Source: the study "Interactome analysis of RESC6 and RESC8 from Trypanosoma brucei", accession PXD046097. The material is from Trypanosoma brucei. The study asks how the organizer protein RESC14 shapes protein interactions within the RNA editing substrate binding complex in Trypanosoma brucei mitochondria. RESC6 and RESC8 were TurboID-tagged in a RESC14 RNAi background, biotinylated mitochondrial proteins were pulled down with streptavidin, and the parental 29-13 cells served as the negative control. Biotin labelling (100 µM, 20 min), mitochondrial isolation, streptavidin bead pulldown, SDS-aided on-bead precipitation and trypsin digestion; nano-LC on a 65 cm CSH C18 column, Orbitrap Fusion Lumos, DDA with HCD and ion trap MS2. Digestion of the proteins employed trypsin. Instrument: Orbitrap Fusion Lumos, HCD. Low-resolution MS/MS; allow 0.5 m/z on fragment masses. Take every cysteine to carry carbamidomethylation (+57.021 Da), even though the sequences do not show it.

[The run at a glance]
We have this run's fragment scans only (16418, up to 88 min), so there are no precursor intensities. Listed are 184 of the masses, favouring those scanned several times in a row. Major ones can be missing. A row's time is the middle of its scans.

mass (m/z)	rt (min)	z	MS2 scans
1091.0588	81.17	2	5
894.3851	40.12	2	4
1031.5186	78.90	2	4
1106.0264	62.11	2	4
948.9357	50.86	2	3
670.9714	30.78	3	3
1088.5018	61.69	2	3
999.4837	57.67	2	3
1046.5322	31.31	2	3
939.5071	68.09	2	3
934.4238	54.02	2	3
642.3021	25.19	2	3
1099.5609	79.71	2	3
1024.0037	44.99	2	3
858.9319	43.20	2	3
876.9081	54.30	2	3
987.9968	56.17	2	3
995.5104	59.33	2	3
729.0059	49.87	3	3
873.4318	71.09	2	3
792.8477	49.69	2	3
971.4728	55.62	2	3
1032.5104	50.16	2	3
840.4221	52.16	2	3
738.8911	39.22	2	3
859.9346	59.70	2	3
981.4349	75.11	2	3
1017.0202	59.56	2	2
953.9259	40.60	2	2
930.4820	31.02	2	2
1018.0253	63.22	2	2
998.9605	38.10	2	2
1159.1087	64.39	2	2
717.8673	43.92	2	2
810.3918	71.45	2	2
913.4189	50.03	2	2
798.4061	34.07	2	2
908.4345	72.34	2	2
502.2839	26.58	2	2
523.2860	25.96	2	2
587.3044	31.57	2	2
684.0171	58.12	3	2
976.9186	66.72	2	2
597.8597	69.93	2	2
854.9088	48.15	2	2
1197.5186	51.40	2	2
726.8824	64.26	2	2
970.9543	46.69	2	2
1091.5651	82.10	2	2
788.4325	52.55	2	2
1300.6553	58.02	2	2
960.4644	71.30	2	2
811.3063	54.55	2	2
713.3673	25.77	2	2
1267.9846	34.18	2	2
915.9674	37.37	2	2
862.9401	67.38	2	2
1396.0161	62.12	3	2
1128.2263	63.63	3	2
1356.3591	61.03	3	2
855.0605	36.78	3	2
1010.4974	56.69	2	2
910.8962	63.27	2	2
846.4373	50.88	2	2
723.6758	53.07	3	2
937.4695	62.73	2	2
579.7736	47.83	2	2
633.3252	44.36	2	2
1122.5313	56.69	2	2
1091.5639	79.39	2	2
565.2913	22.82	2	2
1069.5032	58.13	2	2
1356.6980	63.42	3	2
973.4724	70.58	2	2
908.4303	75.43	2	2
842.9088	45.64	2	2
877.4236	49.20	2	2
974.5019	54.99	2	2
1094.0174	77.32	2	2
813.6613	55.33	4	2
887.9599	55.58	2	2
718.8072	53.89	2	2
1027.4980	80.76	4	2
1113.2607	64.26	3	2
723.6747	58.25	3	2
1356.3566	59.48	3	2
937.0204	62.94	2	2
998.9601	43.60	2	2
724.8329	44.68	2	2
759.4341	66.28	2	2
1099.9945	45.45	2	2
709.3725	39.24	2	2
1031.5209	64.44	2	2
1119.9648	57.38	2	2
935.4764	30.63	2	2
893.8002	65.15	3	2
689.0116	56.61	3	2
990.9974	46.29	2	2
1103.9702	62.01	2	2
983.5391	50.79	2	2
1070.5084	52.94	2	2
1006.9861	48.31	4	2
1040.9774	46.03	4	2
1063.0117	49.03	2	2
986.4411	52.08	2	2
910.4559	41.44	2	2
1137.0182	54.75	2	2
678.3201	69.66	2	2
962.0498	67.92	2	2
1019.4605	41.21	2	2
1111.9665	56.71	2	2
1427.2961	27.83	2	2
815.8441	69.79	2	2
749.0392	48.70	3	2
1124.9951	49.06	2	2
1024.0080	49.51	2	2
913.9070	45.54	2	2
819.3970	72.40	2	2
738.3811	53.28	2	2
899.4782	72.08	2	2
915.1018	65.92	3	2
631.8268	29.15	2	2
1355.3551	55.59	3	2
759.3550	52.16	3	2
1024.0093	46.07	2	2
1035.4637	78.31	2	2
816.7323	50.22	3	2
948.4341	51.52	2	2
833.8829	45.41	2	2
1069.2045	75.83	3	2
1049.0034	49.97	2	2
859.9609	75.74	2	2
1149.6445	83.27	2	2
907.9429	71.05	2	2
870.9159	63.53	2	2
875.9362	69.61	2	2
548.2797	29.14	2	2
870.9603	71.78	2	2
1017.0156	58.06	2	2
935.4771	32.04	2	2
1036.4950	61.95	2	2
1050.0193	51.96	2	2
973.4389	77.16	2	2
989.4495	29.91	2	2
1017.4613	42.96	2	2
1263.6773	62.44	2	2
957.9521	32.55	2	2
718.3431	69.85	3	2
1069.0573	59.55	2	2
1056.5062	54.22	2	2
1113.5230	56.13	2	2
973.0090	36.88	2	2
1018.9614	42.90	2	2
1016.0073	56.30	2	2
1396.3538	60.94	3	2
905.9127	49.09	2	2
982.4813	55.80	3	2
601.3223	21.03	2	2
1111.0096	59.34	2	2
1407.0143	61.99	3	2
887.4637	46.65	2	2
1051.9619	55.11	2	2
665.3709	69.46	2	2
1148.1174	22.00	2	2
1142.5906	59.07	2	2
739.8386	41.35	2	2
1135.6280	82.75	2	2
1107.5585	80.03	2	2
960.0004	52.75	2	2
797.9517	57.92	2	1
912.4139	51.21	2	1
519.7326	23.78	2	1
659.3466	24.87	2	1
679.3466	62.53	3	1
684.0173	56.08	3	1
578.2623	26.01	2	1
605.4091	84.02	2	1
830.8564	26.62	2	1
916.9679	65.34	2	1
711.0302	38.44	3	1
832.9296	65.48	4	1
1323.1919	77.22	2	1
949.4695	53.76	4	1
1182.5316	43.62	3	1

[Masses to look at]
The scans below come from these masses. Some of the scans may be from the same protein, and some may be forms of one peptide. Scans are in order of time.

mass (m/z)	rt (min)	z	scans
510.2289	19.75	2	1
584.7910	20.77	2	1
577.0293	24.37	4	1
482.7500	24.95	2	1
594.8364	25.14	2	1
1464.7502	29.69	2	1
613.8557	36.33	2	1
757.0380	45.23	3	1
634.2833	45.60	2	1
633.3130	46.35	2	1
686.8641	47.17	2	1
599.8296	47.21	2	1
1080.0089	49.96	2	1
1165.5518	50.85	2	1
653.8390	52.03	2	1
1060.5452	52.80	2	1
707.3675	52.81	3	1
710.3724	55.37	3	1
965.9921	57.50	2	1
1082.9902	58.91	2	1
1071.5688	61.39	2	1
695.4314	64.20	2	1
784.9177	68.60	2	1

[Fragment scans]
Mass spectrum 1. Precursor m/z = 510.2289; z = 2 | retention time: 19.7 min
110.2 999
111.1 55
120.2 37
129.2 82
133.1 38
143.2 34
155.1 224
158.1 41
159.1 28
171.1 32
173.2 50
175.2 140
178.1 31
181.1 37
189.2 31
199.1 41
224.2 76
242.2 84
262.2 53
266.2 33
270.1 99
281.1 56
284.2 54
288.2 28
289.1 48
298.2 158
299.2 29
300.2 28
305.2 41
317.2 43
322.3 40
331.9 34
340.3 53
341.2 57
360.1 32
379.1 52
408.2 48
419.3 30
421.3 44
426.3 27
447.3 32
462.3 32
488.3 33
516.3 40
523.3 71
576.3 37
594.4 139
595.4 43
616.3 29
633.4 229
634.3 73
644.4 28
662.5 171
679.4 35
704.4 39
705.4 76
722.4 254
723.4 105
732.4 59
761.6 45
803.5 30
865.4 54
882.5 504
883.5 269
Peptide call: HCQASNFR
Posterior probability: 99%
Ions assigned: 175.2 -> y1 | 322.3 -> y2 | 523.3 -> y4 | 262.2 -> y4²⁺ | 594.4 -> y5 | 722.4 -> y6 | 882.5 -> y7 | 298.2 -> b2 | 426.3 -> b3 | 305.2 -> y2-NH3 | 419.3 -> y3-NH3 | 576.3 -> y5-H2O | 704.4 -> y6-H2O | 705.4 -> y6-NH3 | 865.4 -> y7-NH3 | 408.2 -> b3-H2O | 270.1 -> a2 | 120.2 -> imm F | 595.4 -> y5 iso1 | 723.4 -> y6 iso1 | 883.5 -> y7 iso1

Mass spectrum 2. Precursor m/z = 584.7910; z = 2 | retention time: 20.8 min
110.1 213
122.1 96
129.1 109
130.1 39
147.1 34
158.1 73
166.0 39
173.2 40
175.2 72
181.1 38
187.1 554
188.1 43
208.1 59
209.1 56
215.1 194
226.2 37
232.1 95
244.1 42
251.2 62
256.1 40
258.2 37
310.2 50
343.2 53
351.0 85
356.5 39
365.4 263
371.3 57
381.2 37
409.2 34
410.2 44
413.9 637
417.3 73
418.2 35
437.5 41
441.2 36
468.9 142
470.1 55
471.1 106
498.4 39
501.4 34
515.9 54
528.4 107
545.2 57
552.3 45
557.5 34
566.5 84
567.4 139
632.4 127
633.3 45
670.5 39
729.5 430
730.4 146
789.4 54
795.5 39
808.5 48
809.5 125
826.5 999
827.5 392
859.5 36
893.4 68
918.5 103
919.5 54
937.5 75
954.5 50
Peptide call: DVQPPSQNAGR
Posterior probability: 99%
Ions assigned: 175.2 -> y1 | 232.1 -> y2 | 417.3 -> y4 | 545.2 -> y5 | 632.4 -> y6 | 729.5 -> y7 | 365.4 -> y7²⁺ | 826.5 -> y8 | 413.9 -> y8²⁺ | 954.5 -> y9 | 215.1 -> b2 | 343.2 -> b3 | 158.1 -> y1-NH3 | 528.4 -> y5-NH3 | 808.5 -> y8-H2O | 809.5 -> y8-NH3 | 468.9 -> y9-H2O²⁺ | 187.1 -> a2 | 633.3 -> y6 iso1 | 730.4 -> y7 iso1 | 827.5 -> y8 iso1

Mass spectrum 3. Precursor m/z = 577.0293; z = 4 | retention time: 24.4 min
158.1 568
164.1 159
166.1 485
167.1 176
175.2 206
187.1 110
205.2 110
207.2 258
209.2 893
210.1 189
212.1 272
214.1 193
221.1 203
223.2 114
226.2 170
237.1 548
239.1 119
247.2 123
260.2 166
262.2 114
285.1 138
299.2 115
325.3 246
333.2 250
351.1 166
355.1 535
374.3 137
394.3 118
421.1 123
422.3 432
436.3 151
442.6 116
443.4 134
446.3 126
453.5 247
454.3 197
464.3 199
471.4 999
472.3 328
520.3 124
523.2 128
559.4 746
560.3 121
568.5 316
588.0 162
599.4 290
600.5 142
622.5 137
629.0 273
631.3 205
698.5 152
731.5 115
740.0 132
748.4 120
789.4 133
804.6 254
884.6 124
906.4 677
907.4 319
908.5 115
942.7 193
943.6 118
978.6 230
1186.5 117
Peptide call: HVNAPGATHCESCGEVKPNLK
Posterior probability: 99%
Ions assigned: 260.2 -> y2 | 374.3 -> y3 | 471.4 -> y4 | 599.4 -> y5 | 698.5 -> y6 | 884.6 -> y8 | 520.3 -> y13³⁺ | 942.7 -> y17²⁺ | 237.1 -> b2 | 351.1 -> b3 | 422.3 -> b4 | 748.4 -> b8 | 588.0 -> b11²⁺ | 740.0 -> b14²⁺ | 804.6 -> b15²⁺ | 333.2 -> b3-H2O | 559.4 -> b6-NH3 | 209.2 -> a2 | 523.2 -> b10²⁺ or y9²⁺ | 631.3 -> b12²⁺ or y11²⁺ | 472.3 -> y4 iso1 | 560.3 -> b6-NH3 iso1 | 600.5 -> y5 iso1

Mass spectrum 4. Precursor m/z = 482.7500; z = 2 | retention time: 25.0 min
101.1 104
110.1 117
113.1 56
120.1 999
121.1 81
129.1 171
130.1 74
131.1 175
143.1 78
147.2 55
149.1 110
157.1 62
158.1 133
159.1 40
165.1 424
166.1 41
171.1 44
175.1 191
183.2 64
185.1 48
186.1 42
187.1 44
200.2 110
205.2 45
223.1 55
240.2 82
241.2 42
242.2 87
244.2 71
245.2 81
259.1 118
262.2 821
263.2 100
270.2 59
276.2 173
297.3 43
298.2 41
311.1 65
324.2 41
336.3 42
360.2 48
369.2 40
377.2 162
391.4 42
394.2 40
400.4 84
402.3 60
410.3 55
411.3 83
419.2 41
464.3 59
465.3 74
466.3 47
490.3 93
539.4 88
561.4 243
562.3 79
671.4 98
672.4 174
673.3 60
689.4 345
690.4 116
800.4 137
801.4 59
Peptide call: M(ox)QVWKEK
Posterior probability: 35%
Lower-ranked matches: GYRNPTTR (confidence 5%); another sequence or form (confidence 60%)
Ions assigned, taking the likeliest candidate: 147.2 -> y1 | 689.4 -> y5 | 561.4 -> b4 | 129.1 -> y1-H2O | 259.1 -> b2-NH3 | 671.4 -> b5-H2O | 672.4 -> b5-NH3 | 800.4 -> b6-H2O | 120.1 -> a1 | 276.2 -> b2 or y2 | 562.3 -> b4 iso1 | 673.3 -> b5-NH3 iso1 | 690.4 -> y5 iso1

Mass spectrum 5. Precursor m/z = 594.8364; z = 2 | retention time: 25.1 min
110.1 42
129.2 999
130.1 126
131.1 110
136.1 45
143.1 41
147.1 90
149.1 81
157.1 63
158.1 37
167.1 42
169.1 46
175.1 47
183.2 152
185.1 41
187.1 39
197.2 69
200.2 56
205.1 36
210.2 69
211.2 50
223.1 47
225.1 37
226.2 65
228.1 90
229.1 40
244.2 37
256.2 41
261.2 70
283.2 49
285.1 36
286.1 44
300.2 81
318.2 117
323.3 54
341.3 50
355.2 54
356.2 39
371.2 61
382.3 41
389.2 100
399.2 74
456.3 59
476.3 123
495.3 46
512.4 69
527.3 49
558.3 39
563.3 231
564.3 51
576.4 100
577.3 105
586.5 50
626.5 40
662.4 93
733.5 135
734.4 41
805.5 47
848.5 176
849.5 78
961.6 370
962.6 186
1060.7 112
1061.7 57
Peptide call: KVLDAVSSAGNK
Posterior probability: 99%
Ions assigned: 147.1 -> y1 | 261.2 -> y2 | 318.2 -> y3 | 389.2 -> y4 | 476.3 -> y5 | 563.3 -> y6 | 662.4 -> y7 | 733.5 -> y8 | 848.5 -> y9 | 961.6 -> y10 | 1060.7 -> y11 | 228.1 -> b2 | 341.3 -> b3 | 456.3 -> b4 | 527.3 -> b5 | 626.5 -> b6 | 129.2 -> y1-H2O | 244.2 -> y2-NH3 | 300.2 -> y3-H2O | 371.2 -> y4-H2O | 210.2 -> b2-H2O | 323.3 -> b3-H2O | 200.2 -> a2 | 564.3 -> y6 iso1 | 734.4 -> y8 iso1 | 849.5 -> y9 iso1 | 962.6 -> y10 iso1 | 1061.7 -> y11 iso1

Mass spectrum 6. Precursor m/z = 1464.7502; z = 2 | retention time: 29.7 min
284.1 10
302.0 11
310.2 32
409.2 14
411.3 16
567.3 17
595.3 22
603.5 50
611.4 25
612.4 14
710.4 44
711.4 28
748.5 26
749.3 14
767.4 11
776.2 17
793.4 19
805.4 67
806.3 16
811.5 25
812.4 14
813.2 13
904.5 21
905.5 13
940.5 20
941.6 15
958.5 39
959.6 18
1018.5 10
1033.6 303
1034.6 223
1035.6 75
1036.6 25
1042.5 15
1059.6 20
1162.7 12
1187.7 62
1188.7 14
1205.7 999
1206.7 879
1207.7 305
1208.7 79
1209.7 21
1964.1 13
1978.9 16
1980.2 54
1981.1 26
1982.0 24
Peptide call: none found

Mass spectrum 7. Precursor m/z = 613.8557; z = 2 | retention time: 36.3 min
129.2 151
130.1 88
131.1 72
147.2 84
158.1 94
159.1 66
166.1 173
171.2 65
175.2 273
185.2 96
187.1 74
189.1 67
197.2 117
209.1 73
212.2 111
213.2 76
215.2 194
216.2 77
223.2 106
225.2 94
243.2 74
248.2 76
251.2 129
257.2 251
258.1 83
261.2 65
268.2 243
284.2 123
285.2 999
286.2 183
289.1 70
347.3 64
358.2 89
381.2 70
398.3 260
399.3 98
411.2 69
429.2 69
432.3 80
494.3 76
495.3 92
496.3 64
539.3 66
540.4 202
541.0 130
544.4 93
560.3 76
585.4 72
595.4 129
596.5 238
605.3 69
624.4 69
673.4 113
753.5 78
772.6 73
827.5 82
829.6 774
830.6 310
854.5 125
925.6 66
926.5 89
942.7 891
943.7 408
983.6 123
Peptide call: FHLGVEQLKR
Posterior probability: 99%
Ions assigned: 175.2 -> y1 | 544.4 -> y4 | 673.4 -> y5 | 772.6 -> y6 | 829.6 -> y7 | 942.7 -> y8 | 540.4 -> y9²⁺ | 285.2 -> b2 | 398.3 -> b3 | 158.1 -> y1-NH3 | 925.6 -> y8-NH3 | 381.2 -> b3-NH3 | 257.2 -> a2 | 399.3 -> b3 iso1 | 830.6 -> y7 iso1 | 943.7 -> y8 iso1

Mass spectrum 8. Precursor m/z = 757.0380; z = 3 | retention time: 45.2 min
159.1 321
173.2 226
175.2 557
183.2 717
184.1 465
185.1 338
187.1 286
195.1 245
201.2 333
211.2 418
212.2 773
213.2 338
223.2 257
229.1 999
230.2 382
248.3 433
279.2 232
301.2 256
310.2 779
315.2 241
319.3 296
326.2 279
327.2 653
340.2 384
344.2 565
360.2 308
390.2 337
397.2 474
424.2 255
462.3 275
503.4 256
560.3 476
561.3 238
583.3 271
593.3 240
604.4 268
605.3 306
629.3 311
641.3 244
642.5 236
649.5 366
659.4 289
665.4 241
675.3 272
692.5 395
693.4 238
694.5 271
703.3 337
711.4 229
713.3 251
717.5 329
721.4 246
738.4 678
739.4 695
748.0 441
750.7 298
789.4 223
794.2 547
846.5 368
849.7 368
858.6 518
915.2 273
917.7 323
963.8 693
Peptide call: NNDPIESSDAGDHTVITLAATK
Posterior probability: 99%
Ions assigned: 248.3 -> y2 | 319.3 -> y3 | 390.2 -> y4 | 503.4 -> y5 | 604.4 -> y6 | 717.5 -> y7 | 917.7 -> y9 | 649.5 -> y13²⁺ | 750.7 -> y15²⁺ | 794.2 -> y16²⁺ | 858.6 -> y17²⁺ | 915.2 -> y18²⁺ | 963.8 -> y19²⁺ | 229.1 -> b2 | 344.2 -> b3 | 301.2 -> y3-H2O | 326.2 -> b3-H2O | 424.2 -> b4-NH3 | 665.4 -> b6-H2O | 201.2 -> a2

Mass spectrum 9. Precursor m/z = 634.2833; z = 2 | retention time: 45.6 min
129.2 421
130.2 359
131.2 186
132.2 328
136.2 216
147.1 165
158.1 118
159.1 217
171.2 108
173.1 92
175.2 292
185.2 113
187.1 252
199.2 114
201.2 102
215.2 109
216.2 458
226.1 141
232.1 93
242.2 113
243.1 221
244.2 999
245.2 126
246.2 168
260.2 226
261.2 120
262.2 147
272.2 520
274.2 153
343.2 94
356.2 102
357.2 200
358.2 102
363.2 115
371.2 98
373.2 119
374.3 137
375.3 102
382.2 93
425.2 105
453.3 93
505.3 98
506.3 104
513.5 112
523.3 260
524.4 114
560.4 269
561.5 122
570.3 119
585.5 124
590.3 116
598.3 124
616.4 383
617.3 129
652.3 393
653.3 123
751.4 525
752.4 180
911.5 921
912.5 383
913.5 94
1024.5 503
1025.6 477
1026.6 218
Peptide call: GWLCVECSTR
Posterior probability: 99%
Ions assigned: 175.2 -> y1 | 363.2 -> y3 | 523.3 -> y4 | 652.3 -> y5 | 751.4 -> y6 | 911.5 -> y7 | 1024.5 -> y8 | 244.2 -> b2 | 357.2 -> b3 | 616.4 -> b5 | 505.3 -> y4-H2O | 506.3 -> y4-NH3 | 226.1 -> b2-H2O | 598.3 -> b5-H2O | 216.2 -> a2 | 159.1 -> imm W | 524.4 -> y4 iso1 | 617.3 -> b5 iso1 | 653.3 -> y5 iso1 | 752.4 -> y6 iso1 | 912.5 -> y7 iso1

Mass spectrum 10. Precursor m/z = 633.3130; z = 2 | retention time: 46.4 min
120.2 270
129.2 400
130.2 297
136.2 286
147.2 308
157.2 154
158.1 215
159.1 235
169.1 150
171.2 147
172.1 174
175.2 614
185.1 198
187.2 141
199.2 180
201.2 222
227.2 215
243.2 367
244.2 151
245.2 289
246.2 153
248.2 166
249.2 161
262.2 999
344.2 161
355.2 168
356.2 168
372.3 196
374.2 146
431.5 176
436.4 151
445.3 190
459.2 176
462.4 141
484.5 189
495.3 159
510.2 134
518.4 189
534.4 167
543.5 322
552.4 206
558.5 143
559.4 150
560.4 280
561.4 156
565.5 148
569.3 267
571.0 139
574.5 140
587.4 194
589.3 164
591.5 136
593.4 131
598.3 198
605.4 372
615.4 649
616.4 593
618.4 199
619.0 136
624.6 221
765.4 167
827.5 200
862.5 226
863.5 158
Peptide call: KM(ox)QPCPYVAR
Posterior probability: 85%
Lower-ranked matches: another sequence or form (confidence 15%)
Ions assigned: 175.2 -> y1 | 605.4 -> y5 | 765.4 -> y6 | 862.5 -> y7 | 157.2 -> y1-H2O | 158.1 -> y1-NH3 | 248.2 -> a2 | 624.6 -> precursor-H2O²⁺ | 136.2 -> imm Y | 863.5 -> y7 iso1

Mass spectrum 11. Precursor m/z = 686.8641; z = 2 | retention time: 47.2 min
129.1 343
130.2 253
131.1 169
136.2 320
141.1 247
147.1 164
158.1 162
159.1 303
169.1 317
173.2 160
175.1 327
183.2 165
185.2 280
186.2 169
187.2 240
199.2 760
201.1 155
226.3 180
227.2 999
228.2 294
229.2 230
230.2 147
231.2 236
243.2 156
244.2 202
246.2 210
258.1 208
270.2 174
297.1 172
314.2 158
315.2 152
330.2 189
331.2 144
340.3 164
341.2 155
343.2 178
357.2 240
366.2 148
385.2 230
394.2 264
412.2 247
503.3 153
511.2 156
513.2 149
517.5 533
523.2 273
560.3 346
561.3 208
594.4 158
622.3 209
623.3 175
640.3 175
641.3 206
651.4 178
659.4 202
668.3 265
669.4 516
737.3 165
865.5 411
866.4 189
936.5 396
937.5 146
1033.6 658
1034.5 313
Peptide call: LLLPAGADVESCK
Posterior probability: 99%
Ions assigned: 147.1 -> y1 | 394.2 -> y3 | 523.2 -> y4 | 622.3 -> y5 | 737.3 -> y6 | 865.5 -> y8 | 936.5 -> y9 | 1033.6 -> y10 | 517.5 -> y10²⁺ | 227.2 -> b2 | 340.3 -> b3 | 129.1 -> y1-H2O | 199.2 -> a2 | 866.4 -> y8 iso1 | 937.5 -> y9 iso1 | 1034.5 -> y10 iso1

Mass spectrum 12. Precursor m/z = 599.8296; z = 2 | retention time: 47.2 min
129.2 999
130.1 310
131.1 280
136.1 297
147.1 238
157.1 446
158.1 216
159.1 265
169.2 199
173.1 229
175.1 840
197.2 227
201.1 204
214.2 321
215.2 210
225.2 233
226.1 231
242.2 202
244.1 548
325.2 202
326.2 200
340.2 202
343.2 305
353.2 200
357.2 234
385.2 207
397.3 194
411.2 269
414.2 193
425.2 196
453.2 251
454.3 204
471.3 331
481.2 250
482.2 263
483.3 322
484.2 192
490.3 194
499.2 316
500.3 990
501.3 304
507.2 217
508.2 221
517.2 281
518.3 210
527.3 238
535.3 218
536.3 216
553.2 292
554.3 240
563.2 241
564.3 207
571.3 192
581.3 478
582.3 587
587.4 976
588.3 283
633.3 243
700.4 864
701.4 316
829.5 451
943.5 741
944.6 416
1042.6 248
Peptide call: GVVNELSPLDR
Posterior probability: 99%
Ions assigned: 175.1 -> y1 | 500.3 -> y4 | 587.4 -> y5 | 700.4 -> y6 | 829.5 -> y7 | 943.5 -> y8 | 1042.6 -> y9 | 157.1 -> b2 | 499.2 -> b5 | 385.2 -> y3-H2O | 483.3 -> y4-NH3 | 353.2 -> b4-NH3 | 481.2 -> b5-H2O | 129.2 -> a2 | 482.2 -> b5-NH3 or y4-H2O | 501.3 -> y4 iso1 | 588.3 -> y5 iso1 | 701.4 -> y6 iso1 | 944.6 -> y8 iso1

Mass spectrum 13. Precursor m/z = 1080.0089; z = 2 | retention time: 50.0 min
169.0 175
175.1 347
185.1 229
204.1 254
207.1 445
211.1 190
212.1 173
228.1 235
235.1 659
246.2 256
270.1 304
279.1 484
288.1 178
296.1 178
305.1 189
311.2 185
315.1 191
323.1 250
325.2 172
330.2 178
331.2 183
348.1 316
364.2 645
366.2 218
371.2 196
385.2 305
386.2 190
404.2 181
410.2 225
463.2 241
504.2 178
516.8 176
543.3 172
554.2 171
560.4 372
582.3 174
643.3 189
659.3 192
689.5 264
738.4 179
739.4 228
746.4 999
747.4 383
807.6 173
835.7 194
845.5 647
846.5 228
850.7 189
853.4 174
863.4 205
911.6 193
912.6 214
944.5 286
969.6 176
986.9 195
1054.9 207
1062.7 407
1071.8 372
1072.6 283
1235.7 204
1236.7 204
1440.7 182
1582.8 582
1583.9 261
Peptide call: SFEVNPSYYQVVGGQNADGK
Posterior probability: 99%
Ions assigned: 204.1 -> y2 | 504.2 -> y5 | 689.5 -> y7 | 746.4 -> y8 | 845.5 -> y9 | 944.5 -> y10 | 1072.6 -> y11 | 1235.7 -> y12 | 1582.8 -> y15 | 235.1 -> b2 | 364.2 -> b3 | 463.2 -> b4 | 560.4 -> b5-NH3 | 207.1 -> a2 | 747.4 -> y8 iso1 | 846.5 -> y9 iso1 | 1583.9 -> y15 iso1

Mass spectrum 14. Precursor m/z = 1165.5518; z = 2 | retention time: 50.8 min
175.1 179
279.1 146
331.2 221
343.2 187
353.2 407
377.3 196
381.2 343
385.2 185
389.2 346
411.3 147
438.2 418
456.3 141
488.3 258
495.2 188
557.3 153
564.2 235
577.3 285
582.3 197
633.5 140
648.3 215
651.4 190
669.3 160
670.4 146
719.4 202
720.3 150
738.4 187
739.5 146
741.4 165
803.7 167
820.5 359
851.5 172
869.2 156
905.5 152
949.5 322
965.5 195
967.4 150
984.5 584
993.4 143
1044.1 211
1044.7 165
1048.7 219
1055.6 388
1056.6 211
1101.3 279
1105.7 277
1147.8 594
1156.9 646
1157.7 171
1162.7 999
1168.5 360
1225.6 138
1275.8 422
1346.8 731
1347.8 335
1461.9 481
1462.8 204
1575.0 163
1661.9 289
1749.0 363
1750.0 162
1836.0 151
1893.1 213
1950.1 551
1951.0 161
Peptide call: (ac)-SNHGGSSSLDALGGVETAAAETTR
Posterior probability: 99%
Ions assigned: 175.1 -> y1 | 377.3 -> y3 | 577.3 -> y5 | 648.3 -> y6 | 719.4 -> y7 | 820.5 -> y8 | 949.5 -> y9 | 1048.7 -> y10 | 1105.7 -> y11 | 1162.7 -> y12 | 1275.8 -> y13 | 1346.8 -> y14 | 1461.9 -> y15 | 1575.0 -> y16 | 1661.9 -> y17 | 1749.0 -> y18 | 1836.0 -> y19 | 1893.1 -> y20 | 1950.1 -> y21 | 1044.1 -> y22²⁺ | 1101.3 -> y23²⁺ | 381.2 -> b3 | 438.2 -> b4 | 495.2 -> b5 | 582.3 -> b6 | 669.3 -> b7 | 984.5 -> b10 | 1055.6 -> b11 | 1168.5 -> b12 | 1225.6 -> b13 | 488.3 -> y4-H2O | 564.2 -> b6-H2O | 651.4 -> b7-H2O | 738.4 -> b8-H2O | 851.5 -> b9-H2O | 967.4 -> b10-NH3 | 353.2 -> a3 | 1156.9 -> precursor-H2O²⁺ | 1056.6 -> b11 iso1 | 1347.8 -> y14 iso1 | 1462.8 -> y15 iso1 | 1750.0 -> y18 iso1 | 1951.0 -> y21 iso1

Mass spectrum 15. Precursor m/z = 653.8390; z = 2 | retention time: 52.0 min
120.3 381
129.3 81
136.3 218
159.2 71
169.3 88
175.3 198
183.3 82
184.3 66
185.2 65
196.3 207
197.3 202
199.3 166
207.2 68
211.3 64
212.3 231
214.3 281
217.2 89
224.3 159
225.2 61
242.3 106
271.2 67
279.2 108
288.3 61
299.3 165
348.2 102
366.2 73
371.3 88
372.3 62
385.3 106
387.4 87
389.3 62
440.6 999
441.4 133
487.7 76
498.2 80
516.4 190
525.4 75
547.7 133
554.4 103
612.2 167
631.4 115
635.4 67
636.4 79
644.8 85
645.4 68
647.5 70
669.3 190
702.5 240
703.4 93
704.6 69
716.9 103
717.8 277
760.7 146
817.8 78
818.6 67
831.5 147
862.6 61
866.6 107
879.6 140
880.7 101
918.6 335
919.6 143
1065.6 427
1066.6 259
Peptide call: QLFSEADEVLR
Posterior probability: 99%
Ions assigned: 175.3 -> y1 | 288.3 -> y2 | 387.4 -> y3 | 516.4 -> y4 | 631.4 -> y5 | 702.5 -> y6 | 831.5 -> y7 | 918.6 -> y8 | 1065.6 -> y9 | 242.3 -> b2 | 389.3 -> b3 | 271.2 -> y2-NH3 | 224.3 -> b2-H2O | 371.3 -> b3-H2O | 214.3 -> a2 | 644.8 -> precursor-H2O²⁺ | 120.3 -> imm F | 703.4 -> y6 iso1 | 919.6 -> y8 iso1 | 1066.6 -> y9 iso1

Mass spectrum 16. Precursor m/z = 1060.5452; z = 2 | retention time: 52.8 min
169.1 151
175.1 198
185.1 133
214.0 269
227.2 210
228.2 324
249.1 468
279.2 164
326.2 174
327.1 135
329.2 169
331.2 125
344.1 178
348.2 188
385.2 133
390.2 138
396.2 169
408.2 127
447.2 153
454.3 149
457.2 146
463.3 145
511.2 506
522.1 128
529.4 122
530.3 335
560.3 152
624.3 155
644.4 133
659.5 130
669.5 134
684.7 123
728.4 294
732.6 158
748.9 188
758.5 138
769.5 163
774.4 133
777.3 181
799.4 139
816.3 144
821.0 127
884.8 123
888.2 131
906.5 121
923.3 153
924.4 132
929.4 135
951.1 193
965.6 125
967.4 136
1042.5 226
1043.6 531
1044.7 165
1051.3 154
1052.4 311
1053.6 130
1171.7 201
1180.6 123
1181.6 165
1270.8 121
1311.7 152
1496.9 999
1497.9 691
Peptide call: TM(ox)FDIPEVKPFAPTPQGTK
Posterior probability: 99%
Ions assigned: 530.3 -> y5 | 728.4 -> y7 | 799.4 -> y8 | 1043.6 -> y10 | 1171.7 -> y11 | 1270.8 -> y12 | 1496.9 -> y14 | 748.9 -> y14²⁺ | 249.1 -> b2 | 396.2 -> b3 | 511.2 -> b4 | 624.3 -> b5 | 1052.4 -> precursor-NH3²⁺ | 1044.7 -> y10 iso1 | 1497.9 -> y14 iso1

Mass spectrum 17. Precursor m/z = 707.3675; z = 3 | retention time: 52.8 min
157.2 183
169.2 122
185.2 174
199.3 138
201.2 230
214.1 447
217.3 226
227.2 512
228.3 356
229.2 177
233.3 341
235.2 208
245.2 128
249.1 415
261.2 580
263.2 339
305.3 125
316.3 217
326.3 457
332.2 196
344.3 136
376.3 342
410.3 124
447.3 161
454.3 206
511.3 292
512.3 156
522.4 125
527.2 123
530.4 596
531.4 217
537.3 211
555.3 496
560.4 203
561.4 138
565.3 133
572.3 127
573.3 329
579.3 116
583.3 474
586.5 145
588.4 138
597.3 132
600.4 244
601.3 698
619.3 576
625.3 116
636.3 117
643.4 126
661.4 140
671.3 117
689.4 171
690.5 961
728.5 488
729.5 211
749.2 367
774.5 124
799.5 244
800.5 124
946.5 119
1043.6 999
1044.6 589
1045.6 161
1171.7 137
The same neutral mass as scan 16, at another charge and at about the same time. Shared peaks include that scan's b2, b4, y5, y7, y8, y10, y11 and y14²⁺.
Peptide call: TM(ox)FDIPEVKPFAPTPQGTK
Posterior probability: 99%
Ions assigned: 305.3 -> y3 | 217.3 -> y4²⁺ | 530.4 -> y5 | 316.3 -> y6²⁺ | 728.5 -> y7 | 799.5 -> y8 | 946.5 -> y9 | 1043.6 -> y10 | 522.4 -> y10²⁺ | 1171.7 -> y11 | 586.5 -> y11²⁺ | 636.3 -> y12²⁺ | 749.2 -> y14²⁺ | 249.1 -> b2 | 511.3 -> b4 | 661.4 -> b11²⁺ | 531.4 -> y5 iso1 | 729.5 -> y7 iso1 | 800.5 -> y8 iso1 | 1044.6 -> y10 iso1

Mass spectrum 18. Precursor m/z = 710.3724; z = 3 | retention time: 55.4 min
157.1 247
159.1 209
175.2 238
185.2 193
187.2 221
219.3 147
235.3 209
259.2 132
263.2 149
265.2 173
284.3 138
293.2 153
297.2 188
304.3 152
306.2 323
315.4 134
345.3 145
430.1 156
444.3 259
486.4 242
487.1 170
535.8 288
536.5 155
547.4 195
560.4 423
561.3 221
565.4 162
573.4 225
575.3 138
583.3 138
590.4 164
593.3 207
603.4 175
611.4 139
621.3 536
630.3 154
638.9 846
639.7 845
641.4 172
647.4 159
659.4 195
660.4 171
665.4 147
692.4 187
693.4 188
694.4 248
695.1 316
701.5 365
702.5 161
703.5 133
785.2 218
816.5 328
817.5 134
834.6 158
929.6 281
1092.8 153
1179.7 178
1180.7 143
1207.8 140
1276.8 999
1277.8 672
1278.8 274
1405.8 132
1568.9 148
Peptide call: GVTGFVYEPSYLDKEVGIR
Posterior probability: 99%
Ions assigned: 175.2 -> y1 | 345.3 -> y3 | 444.3 -> y4 | 573.4 -> y5 | 701.5 -> y6 | 816.5 -> y7 | 929.6 -> y8 | 1092.8 -> y9 | 1179.7 -> y10 | 590.4 -> y10²⁺ | 1276.8 -> y11 | 638.9 -> y11²⁺ | 1405.8 -> y12 | 1568.9 -> y13 | 785.2 -> y13²⁺ | 157.1 -> b2 | 315.4 -> b4 | 297.2 -> b4-H2O | 834.6 -> y14²⁺ or b15-H2O²⁺ | 702.5 -> y6 iso1 | 817.5 -> y7 iso1 | 1180.7 -> y10 iso1 | 1277.8 -> y11 iso1

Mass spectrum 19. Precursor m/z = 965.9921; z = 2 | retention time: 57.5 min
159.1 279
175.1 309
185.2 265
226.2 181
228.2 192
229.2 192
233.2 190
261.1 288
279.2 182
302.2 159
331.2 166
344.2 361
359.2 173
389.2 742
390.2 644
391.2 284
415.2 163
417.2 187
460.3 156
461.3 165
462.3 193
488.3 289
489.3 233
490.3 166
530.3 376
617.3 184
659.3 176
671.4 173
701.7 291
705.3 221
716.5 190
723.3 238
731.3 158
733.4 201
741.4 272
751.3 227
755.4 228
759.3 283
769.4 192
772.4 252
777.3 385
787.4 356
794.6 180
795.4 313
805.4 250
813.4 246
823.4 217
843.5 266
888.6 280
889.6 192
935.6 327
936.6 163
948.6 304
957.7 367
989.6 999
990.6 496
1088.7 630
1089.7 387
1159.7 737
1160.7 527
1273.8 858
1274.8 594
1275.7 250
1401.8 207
Peptide call: LDDADKNAVTTAVEEALR
Posterior probability: 99%
Ions assigned: 175.1 -> y1 | 359.2 -> y3 | 488.3 -> y4 | 617.3 -> y5 | 716.5 -> y6 | 787.4 -> y7 | 888.6 -> y8 | 989.6 -> y9 | 1088.7 -> y10 | 1159.7 -> y11 | 1273.8 -> y12 | 1401.8 -> y13 | 701.7 -> y13²⁺ | 794.6 -> y15²⁺ | 229.2 -> b2 | 344.2 -> b3 | 415.2 -> b4 | 530.3 -> b5 | 772.4 -> b7 | 843.5 -> b8 | 769.4 -> y7-H2O | 755.4 -> b7-NH3 | 889.6 -> y8 iso1 | 990.6 -> y9 iso1 | 1089.7 -> y10 iso1 | 1160.7 -> y11 iso1 | 1274.8 -> y12 iso1

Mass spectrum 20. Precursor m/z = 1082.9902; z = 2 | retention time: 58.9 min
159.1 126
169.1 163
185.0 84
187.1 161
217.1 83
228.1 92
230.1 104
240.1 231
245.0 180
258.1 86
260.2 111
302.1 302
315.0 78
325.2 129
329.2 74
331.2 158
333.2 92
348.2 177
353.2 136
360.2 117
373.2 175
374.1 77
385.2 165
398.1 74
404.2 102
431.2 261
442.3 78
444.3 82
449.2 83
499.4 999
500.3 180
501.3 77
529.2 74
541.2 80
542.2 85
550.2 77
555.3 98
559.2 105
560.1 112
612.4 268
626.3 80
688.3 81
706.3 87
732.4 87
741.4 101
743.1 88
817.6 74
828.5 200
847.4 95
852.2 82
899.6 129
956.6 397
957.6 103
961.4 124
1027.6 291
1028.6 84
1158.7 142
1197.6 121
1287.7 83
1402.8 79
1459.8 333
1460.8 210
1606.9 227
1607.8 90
Peptide call: DADEQFGDEMAGASELPAALK
Posterior probability: 99%
Ions assigned: 260.2 -> y2 | 331.2 -> y3 | 499.4 -> y5 | 612.4 -> y6 | 741.4 -> y7 | 828.5 -> y8 | 899.6 -> y9 | 956.6 -> y10 | 1027.6 -> y11 | 1158.7 -> y12 | 1287.7 -> y13 | 1402.8 -> y14 | 1459.8 -> y15 | 1606.9 -> y16 | 187.1 -> b2 | 302.1 -> b3 | 431.2 -> b4 | 559.2 -> b5 | 706.3 -> b6 | 385.2 -> y4-NH3 | 169.1 -> b2-H2O | 541.2 -> b5-H2O | 542.2 -> b5-NH3 | 688.3 -> b6-H2O | 159.1 -> a2 | 500.3 -> y5 iso1 | 957.6 -> y10 iso1 | 1028.6 -> y11 iso1 | 1460.8 -> y15 iso1 | 1607.8 -> y16 iso1

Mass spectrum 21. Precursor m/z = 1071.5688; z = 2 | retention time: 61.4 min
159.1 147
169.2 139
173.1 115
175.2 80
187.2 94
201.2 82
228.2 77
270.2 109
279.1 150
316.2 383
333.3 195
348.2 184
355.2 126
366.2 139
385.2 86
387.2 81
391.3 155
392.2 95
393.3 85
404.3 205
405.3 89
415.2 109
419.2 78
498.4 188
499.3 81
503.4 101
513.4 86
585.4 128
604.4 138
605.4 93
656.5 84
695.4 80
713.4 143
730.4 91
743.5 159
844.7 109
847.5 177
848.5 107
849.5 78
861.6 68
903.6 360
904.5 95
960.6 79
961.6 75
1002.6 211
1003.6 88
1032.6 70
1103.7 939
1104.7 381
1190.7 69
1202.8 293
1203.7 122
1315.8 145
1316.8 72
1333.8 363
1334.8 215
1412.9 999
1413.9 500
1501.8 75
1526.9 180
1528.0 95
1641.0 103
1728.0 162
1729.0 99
Peptide call: SIDVSNNPLVTVCSASPIIR
Posterior probability: 99%
Ions assigned: 175.2 -> y1 | 498.4 -> y4 | 585.4 -> y5 | 656.5 -> y6 | 743.5 -> y7 | 903.6 -> y8 | 1002.6 -> y9 | 1103.7 -> y10 | 1202.8 -> y11 | 1315.8 -> y12 | 1412.9 -> y13 | 1526.9 -> y14 | 1641.0 -> y15 | 1728.0 -> y16 | 201.2 -> b2 | 316.2 -> b3 | 415.2 -> b4 | 730.4 -> b7 | 713.4 -> b7-NH3 | 173.1 -> a2 | 387.2 -> a4 | 499.3 -> y4 iso1 | 904.5 -> y8 iso1 | 1003.6 -> y9 iso1 | 1104.7 -> y10 iso1 | 1203.7 -> y11 iso1 | 1316.8 -> y12 iso1 | 1413.9 -> y13 iso1 | 1528.0 -> y14 iso1 | 1729.0 -> y16 iso1

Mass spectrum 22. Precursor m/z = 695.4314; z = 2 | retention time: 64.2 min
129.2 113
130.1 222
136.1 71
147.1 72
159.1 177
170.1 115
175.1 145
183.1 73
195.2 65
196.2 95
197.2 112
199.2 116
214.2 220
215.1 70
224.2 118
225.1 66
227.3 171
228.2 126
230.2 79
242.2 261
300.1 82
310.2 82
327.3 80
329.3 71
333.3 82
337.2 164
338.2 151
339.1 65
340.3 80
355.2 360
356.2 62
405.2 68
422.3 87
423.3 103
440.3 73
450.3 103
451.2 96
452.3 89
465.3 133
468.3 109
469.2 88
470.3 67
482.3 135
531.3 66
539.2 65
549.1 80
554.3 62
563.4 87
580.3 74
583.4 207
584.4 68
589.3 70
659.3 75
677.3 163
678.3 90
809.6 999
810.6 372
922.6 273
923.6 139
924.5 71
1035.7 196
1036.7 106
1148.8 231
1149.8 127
Peptide call: QLLLLPETPPLR
Posterior probability: 99%
Ions assigned: 175.1 -> y1 | 482.3 -> y4 | 583.4 -> y5 | 809.6 -> y7 | 405.2 -> y7²⁺ | 922.6 -> y8 | 1035.7 -> y9 | 1148.8 -> y10 | 242.2 -> b2 | 355.2 -> b3 | 468.3 -> b4 | 465.3 -> y4-NH3 | 224.2 -> b2-H2O | 337.2 -> b3-H2O | 450.3 -> b4-H2O | 563.4 -> b5-H2O | 214.2 -> a2 | 327.3 -> a3 | 440.3 -> a4 | 356.2 -> b3 iso1 | 584.4 -> y5 iso1 | 810.6 -> y7 iso1 | 923.6 -> y8 iso1 | 1036.7 -> y9 iso1 | 1149.8 -> y10 iso1

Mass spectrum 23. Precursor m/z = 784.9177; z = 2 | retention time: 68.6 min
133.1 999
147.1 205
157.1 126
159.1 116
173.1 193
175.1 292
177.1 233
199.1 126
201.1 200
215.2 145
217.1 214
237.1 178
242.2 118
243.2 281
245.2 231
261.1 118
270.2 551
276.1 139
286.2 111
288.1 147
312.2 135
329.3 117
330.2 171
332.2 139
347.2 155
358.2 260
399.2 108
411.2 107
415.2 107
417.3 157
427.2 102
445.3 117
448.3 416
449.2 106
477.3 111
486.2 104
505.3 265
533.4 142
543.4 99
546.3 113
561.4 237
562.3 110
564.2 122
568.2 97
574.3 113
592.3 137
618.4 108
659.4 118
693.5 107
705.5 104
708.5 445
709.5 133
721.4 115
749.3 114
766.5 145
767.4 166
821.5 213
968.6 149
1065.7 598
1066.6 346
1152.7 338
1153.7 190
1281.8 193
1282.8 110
Peptide call: SSLESPFIFITAEK
Posterior probability: 99%
Ions assigned: 276.1 -> y2 | 347.2 -> y3 | 448.3 -> y4 | 561.4 -> y5 | 708.5 -> y6 | 821.5 -> y7 | 968.6 -> y8 | 1065.7 -> y9 | 533.4 -> y9²⁺ | 1152.7 -> y10 | 1281.8 -> y11 | 175.1 -> b2 | 288.1 -> b3 | 417.3 -> b4 | 329.3 -> y3-H2O | 330.2 -> y3-NH3 | 157.1 -> b2-H2O | 270.2 -> b3-H2O | 399.2 -> b4-H2O | 486.2 -> b5-H2O | 147.1 -> y1 or a2 | 449.2 -> y4 iso1 | 562.3 -> y5 iso1 | 709.5 -> y6 iso1 | 1066.6 -> y9 iso1 | 1153.7 -> y10 iso1 | 1282.8 -> y11 iso1

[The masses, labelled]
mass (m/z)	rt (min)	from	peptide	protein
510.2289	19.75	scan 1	HCQASNFR	RanBP2-type domain-containing protein (Q38B21)
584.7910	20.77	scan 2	DVQPPSQNAGR	RanBP2-type domain-containing protein (Q38B21)
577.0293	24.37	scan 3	HVNAPGATHCESCGEVKPNLK	RanBP2-type domain-containing protein (Q38B21)
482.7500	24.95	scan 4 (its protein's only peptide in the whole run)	M(ox)QVWKEK (only a guess)	GRIP domain-containing protein (Q57ZZ2), if the peptide is right (rests on one peptide)
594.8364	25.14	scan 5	KVLDAVSSAGNK	25N14.160
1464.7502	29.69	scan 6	unlabelled	-
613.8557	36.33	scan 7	FHLGVEQLKR	25N14.160
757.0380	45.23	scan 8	NNDPIESSDAGDHTVITLAATK	25N14.160
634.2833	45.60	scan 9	GWLCVECSTR	RanBP2-type domain-containing protein (Q38B21)
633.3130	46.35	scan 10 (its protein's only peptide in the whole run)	KM(ox)QPCPYVAR	non-specific serine/threonine protein kinase (Q581R1) (rests on one peptide)
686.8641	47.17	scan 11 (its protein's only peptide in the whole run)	LLLPAGADVESCK	ER membrane protein complex subunit 1 (Q57ZY7) (rests on one peptide)
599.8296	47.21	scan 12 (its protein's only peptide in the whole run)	GVVNELSPLDR	Uncharacterized protein (Q386E8) (rests on one peptide)
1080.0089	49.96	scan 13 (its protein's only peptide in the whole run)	SFEVNPSYYQVVGGQNADGK	Tb08.26N11.310 (rests on one peptide)
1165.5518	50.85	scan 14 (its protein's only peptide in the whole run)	(ac)-SNHGGSSSLDALGGVETAAAETTR	Tb07.27E10.360 (rests on one peptide)
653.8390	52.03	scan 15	QLFSEADEVLR	Tb05.30F7.370
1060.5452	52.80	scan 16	TM(ox)FDIPEVKPFAPTPQGTK	RanBP2-type domain-containing protein (Q38B21)
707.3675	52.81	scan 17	TM(ox)FDIPEVKPFAPTPQGTK	RanBP2-type domain-containing protein (Q38B21)
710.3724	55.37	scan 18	GVTGFVYEPSYLDKEVGIR	Citrate synthase (Q388Q5)
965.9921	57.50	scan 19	LDDADKNAVTTAVEEALR	Heat shock 70 kDa protein 4 (P11145)
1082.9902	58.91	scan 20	DADEQFGDEMAGASELPAALK	RanBP2-type domain-containing protein (Q38B21)
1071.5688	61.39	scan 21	SIDVSNNPLVTVCSASPIIR	Tb08.30K1.530
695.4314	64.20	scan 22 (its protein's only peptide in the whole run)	QLLLLPETPPLR	Tb08.28F14.510 (rests on one peptide)
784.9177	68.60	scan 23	SSLESPFIFITAEK	Tb06.4F7.210

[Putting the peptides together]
- Scans 1, 2, 3, 9, 16, 17 and 20: 6 peptides of RanBP2-type domain-containing protein (Tb10.70.1110, Q38B21). These scans cover residues 82-112, 196-216, 225-243, 358-368 and 442-449 of its 546 residues.
- Scans 5, 7 and 8: 3 peptides of Uncharacterized protein (25N14.160, Q586K1). These scans cover residues 185-196, 436-457 and 771-780 of its 1039 residues.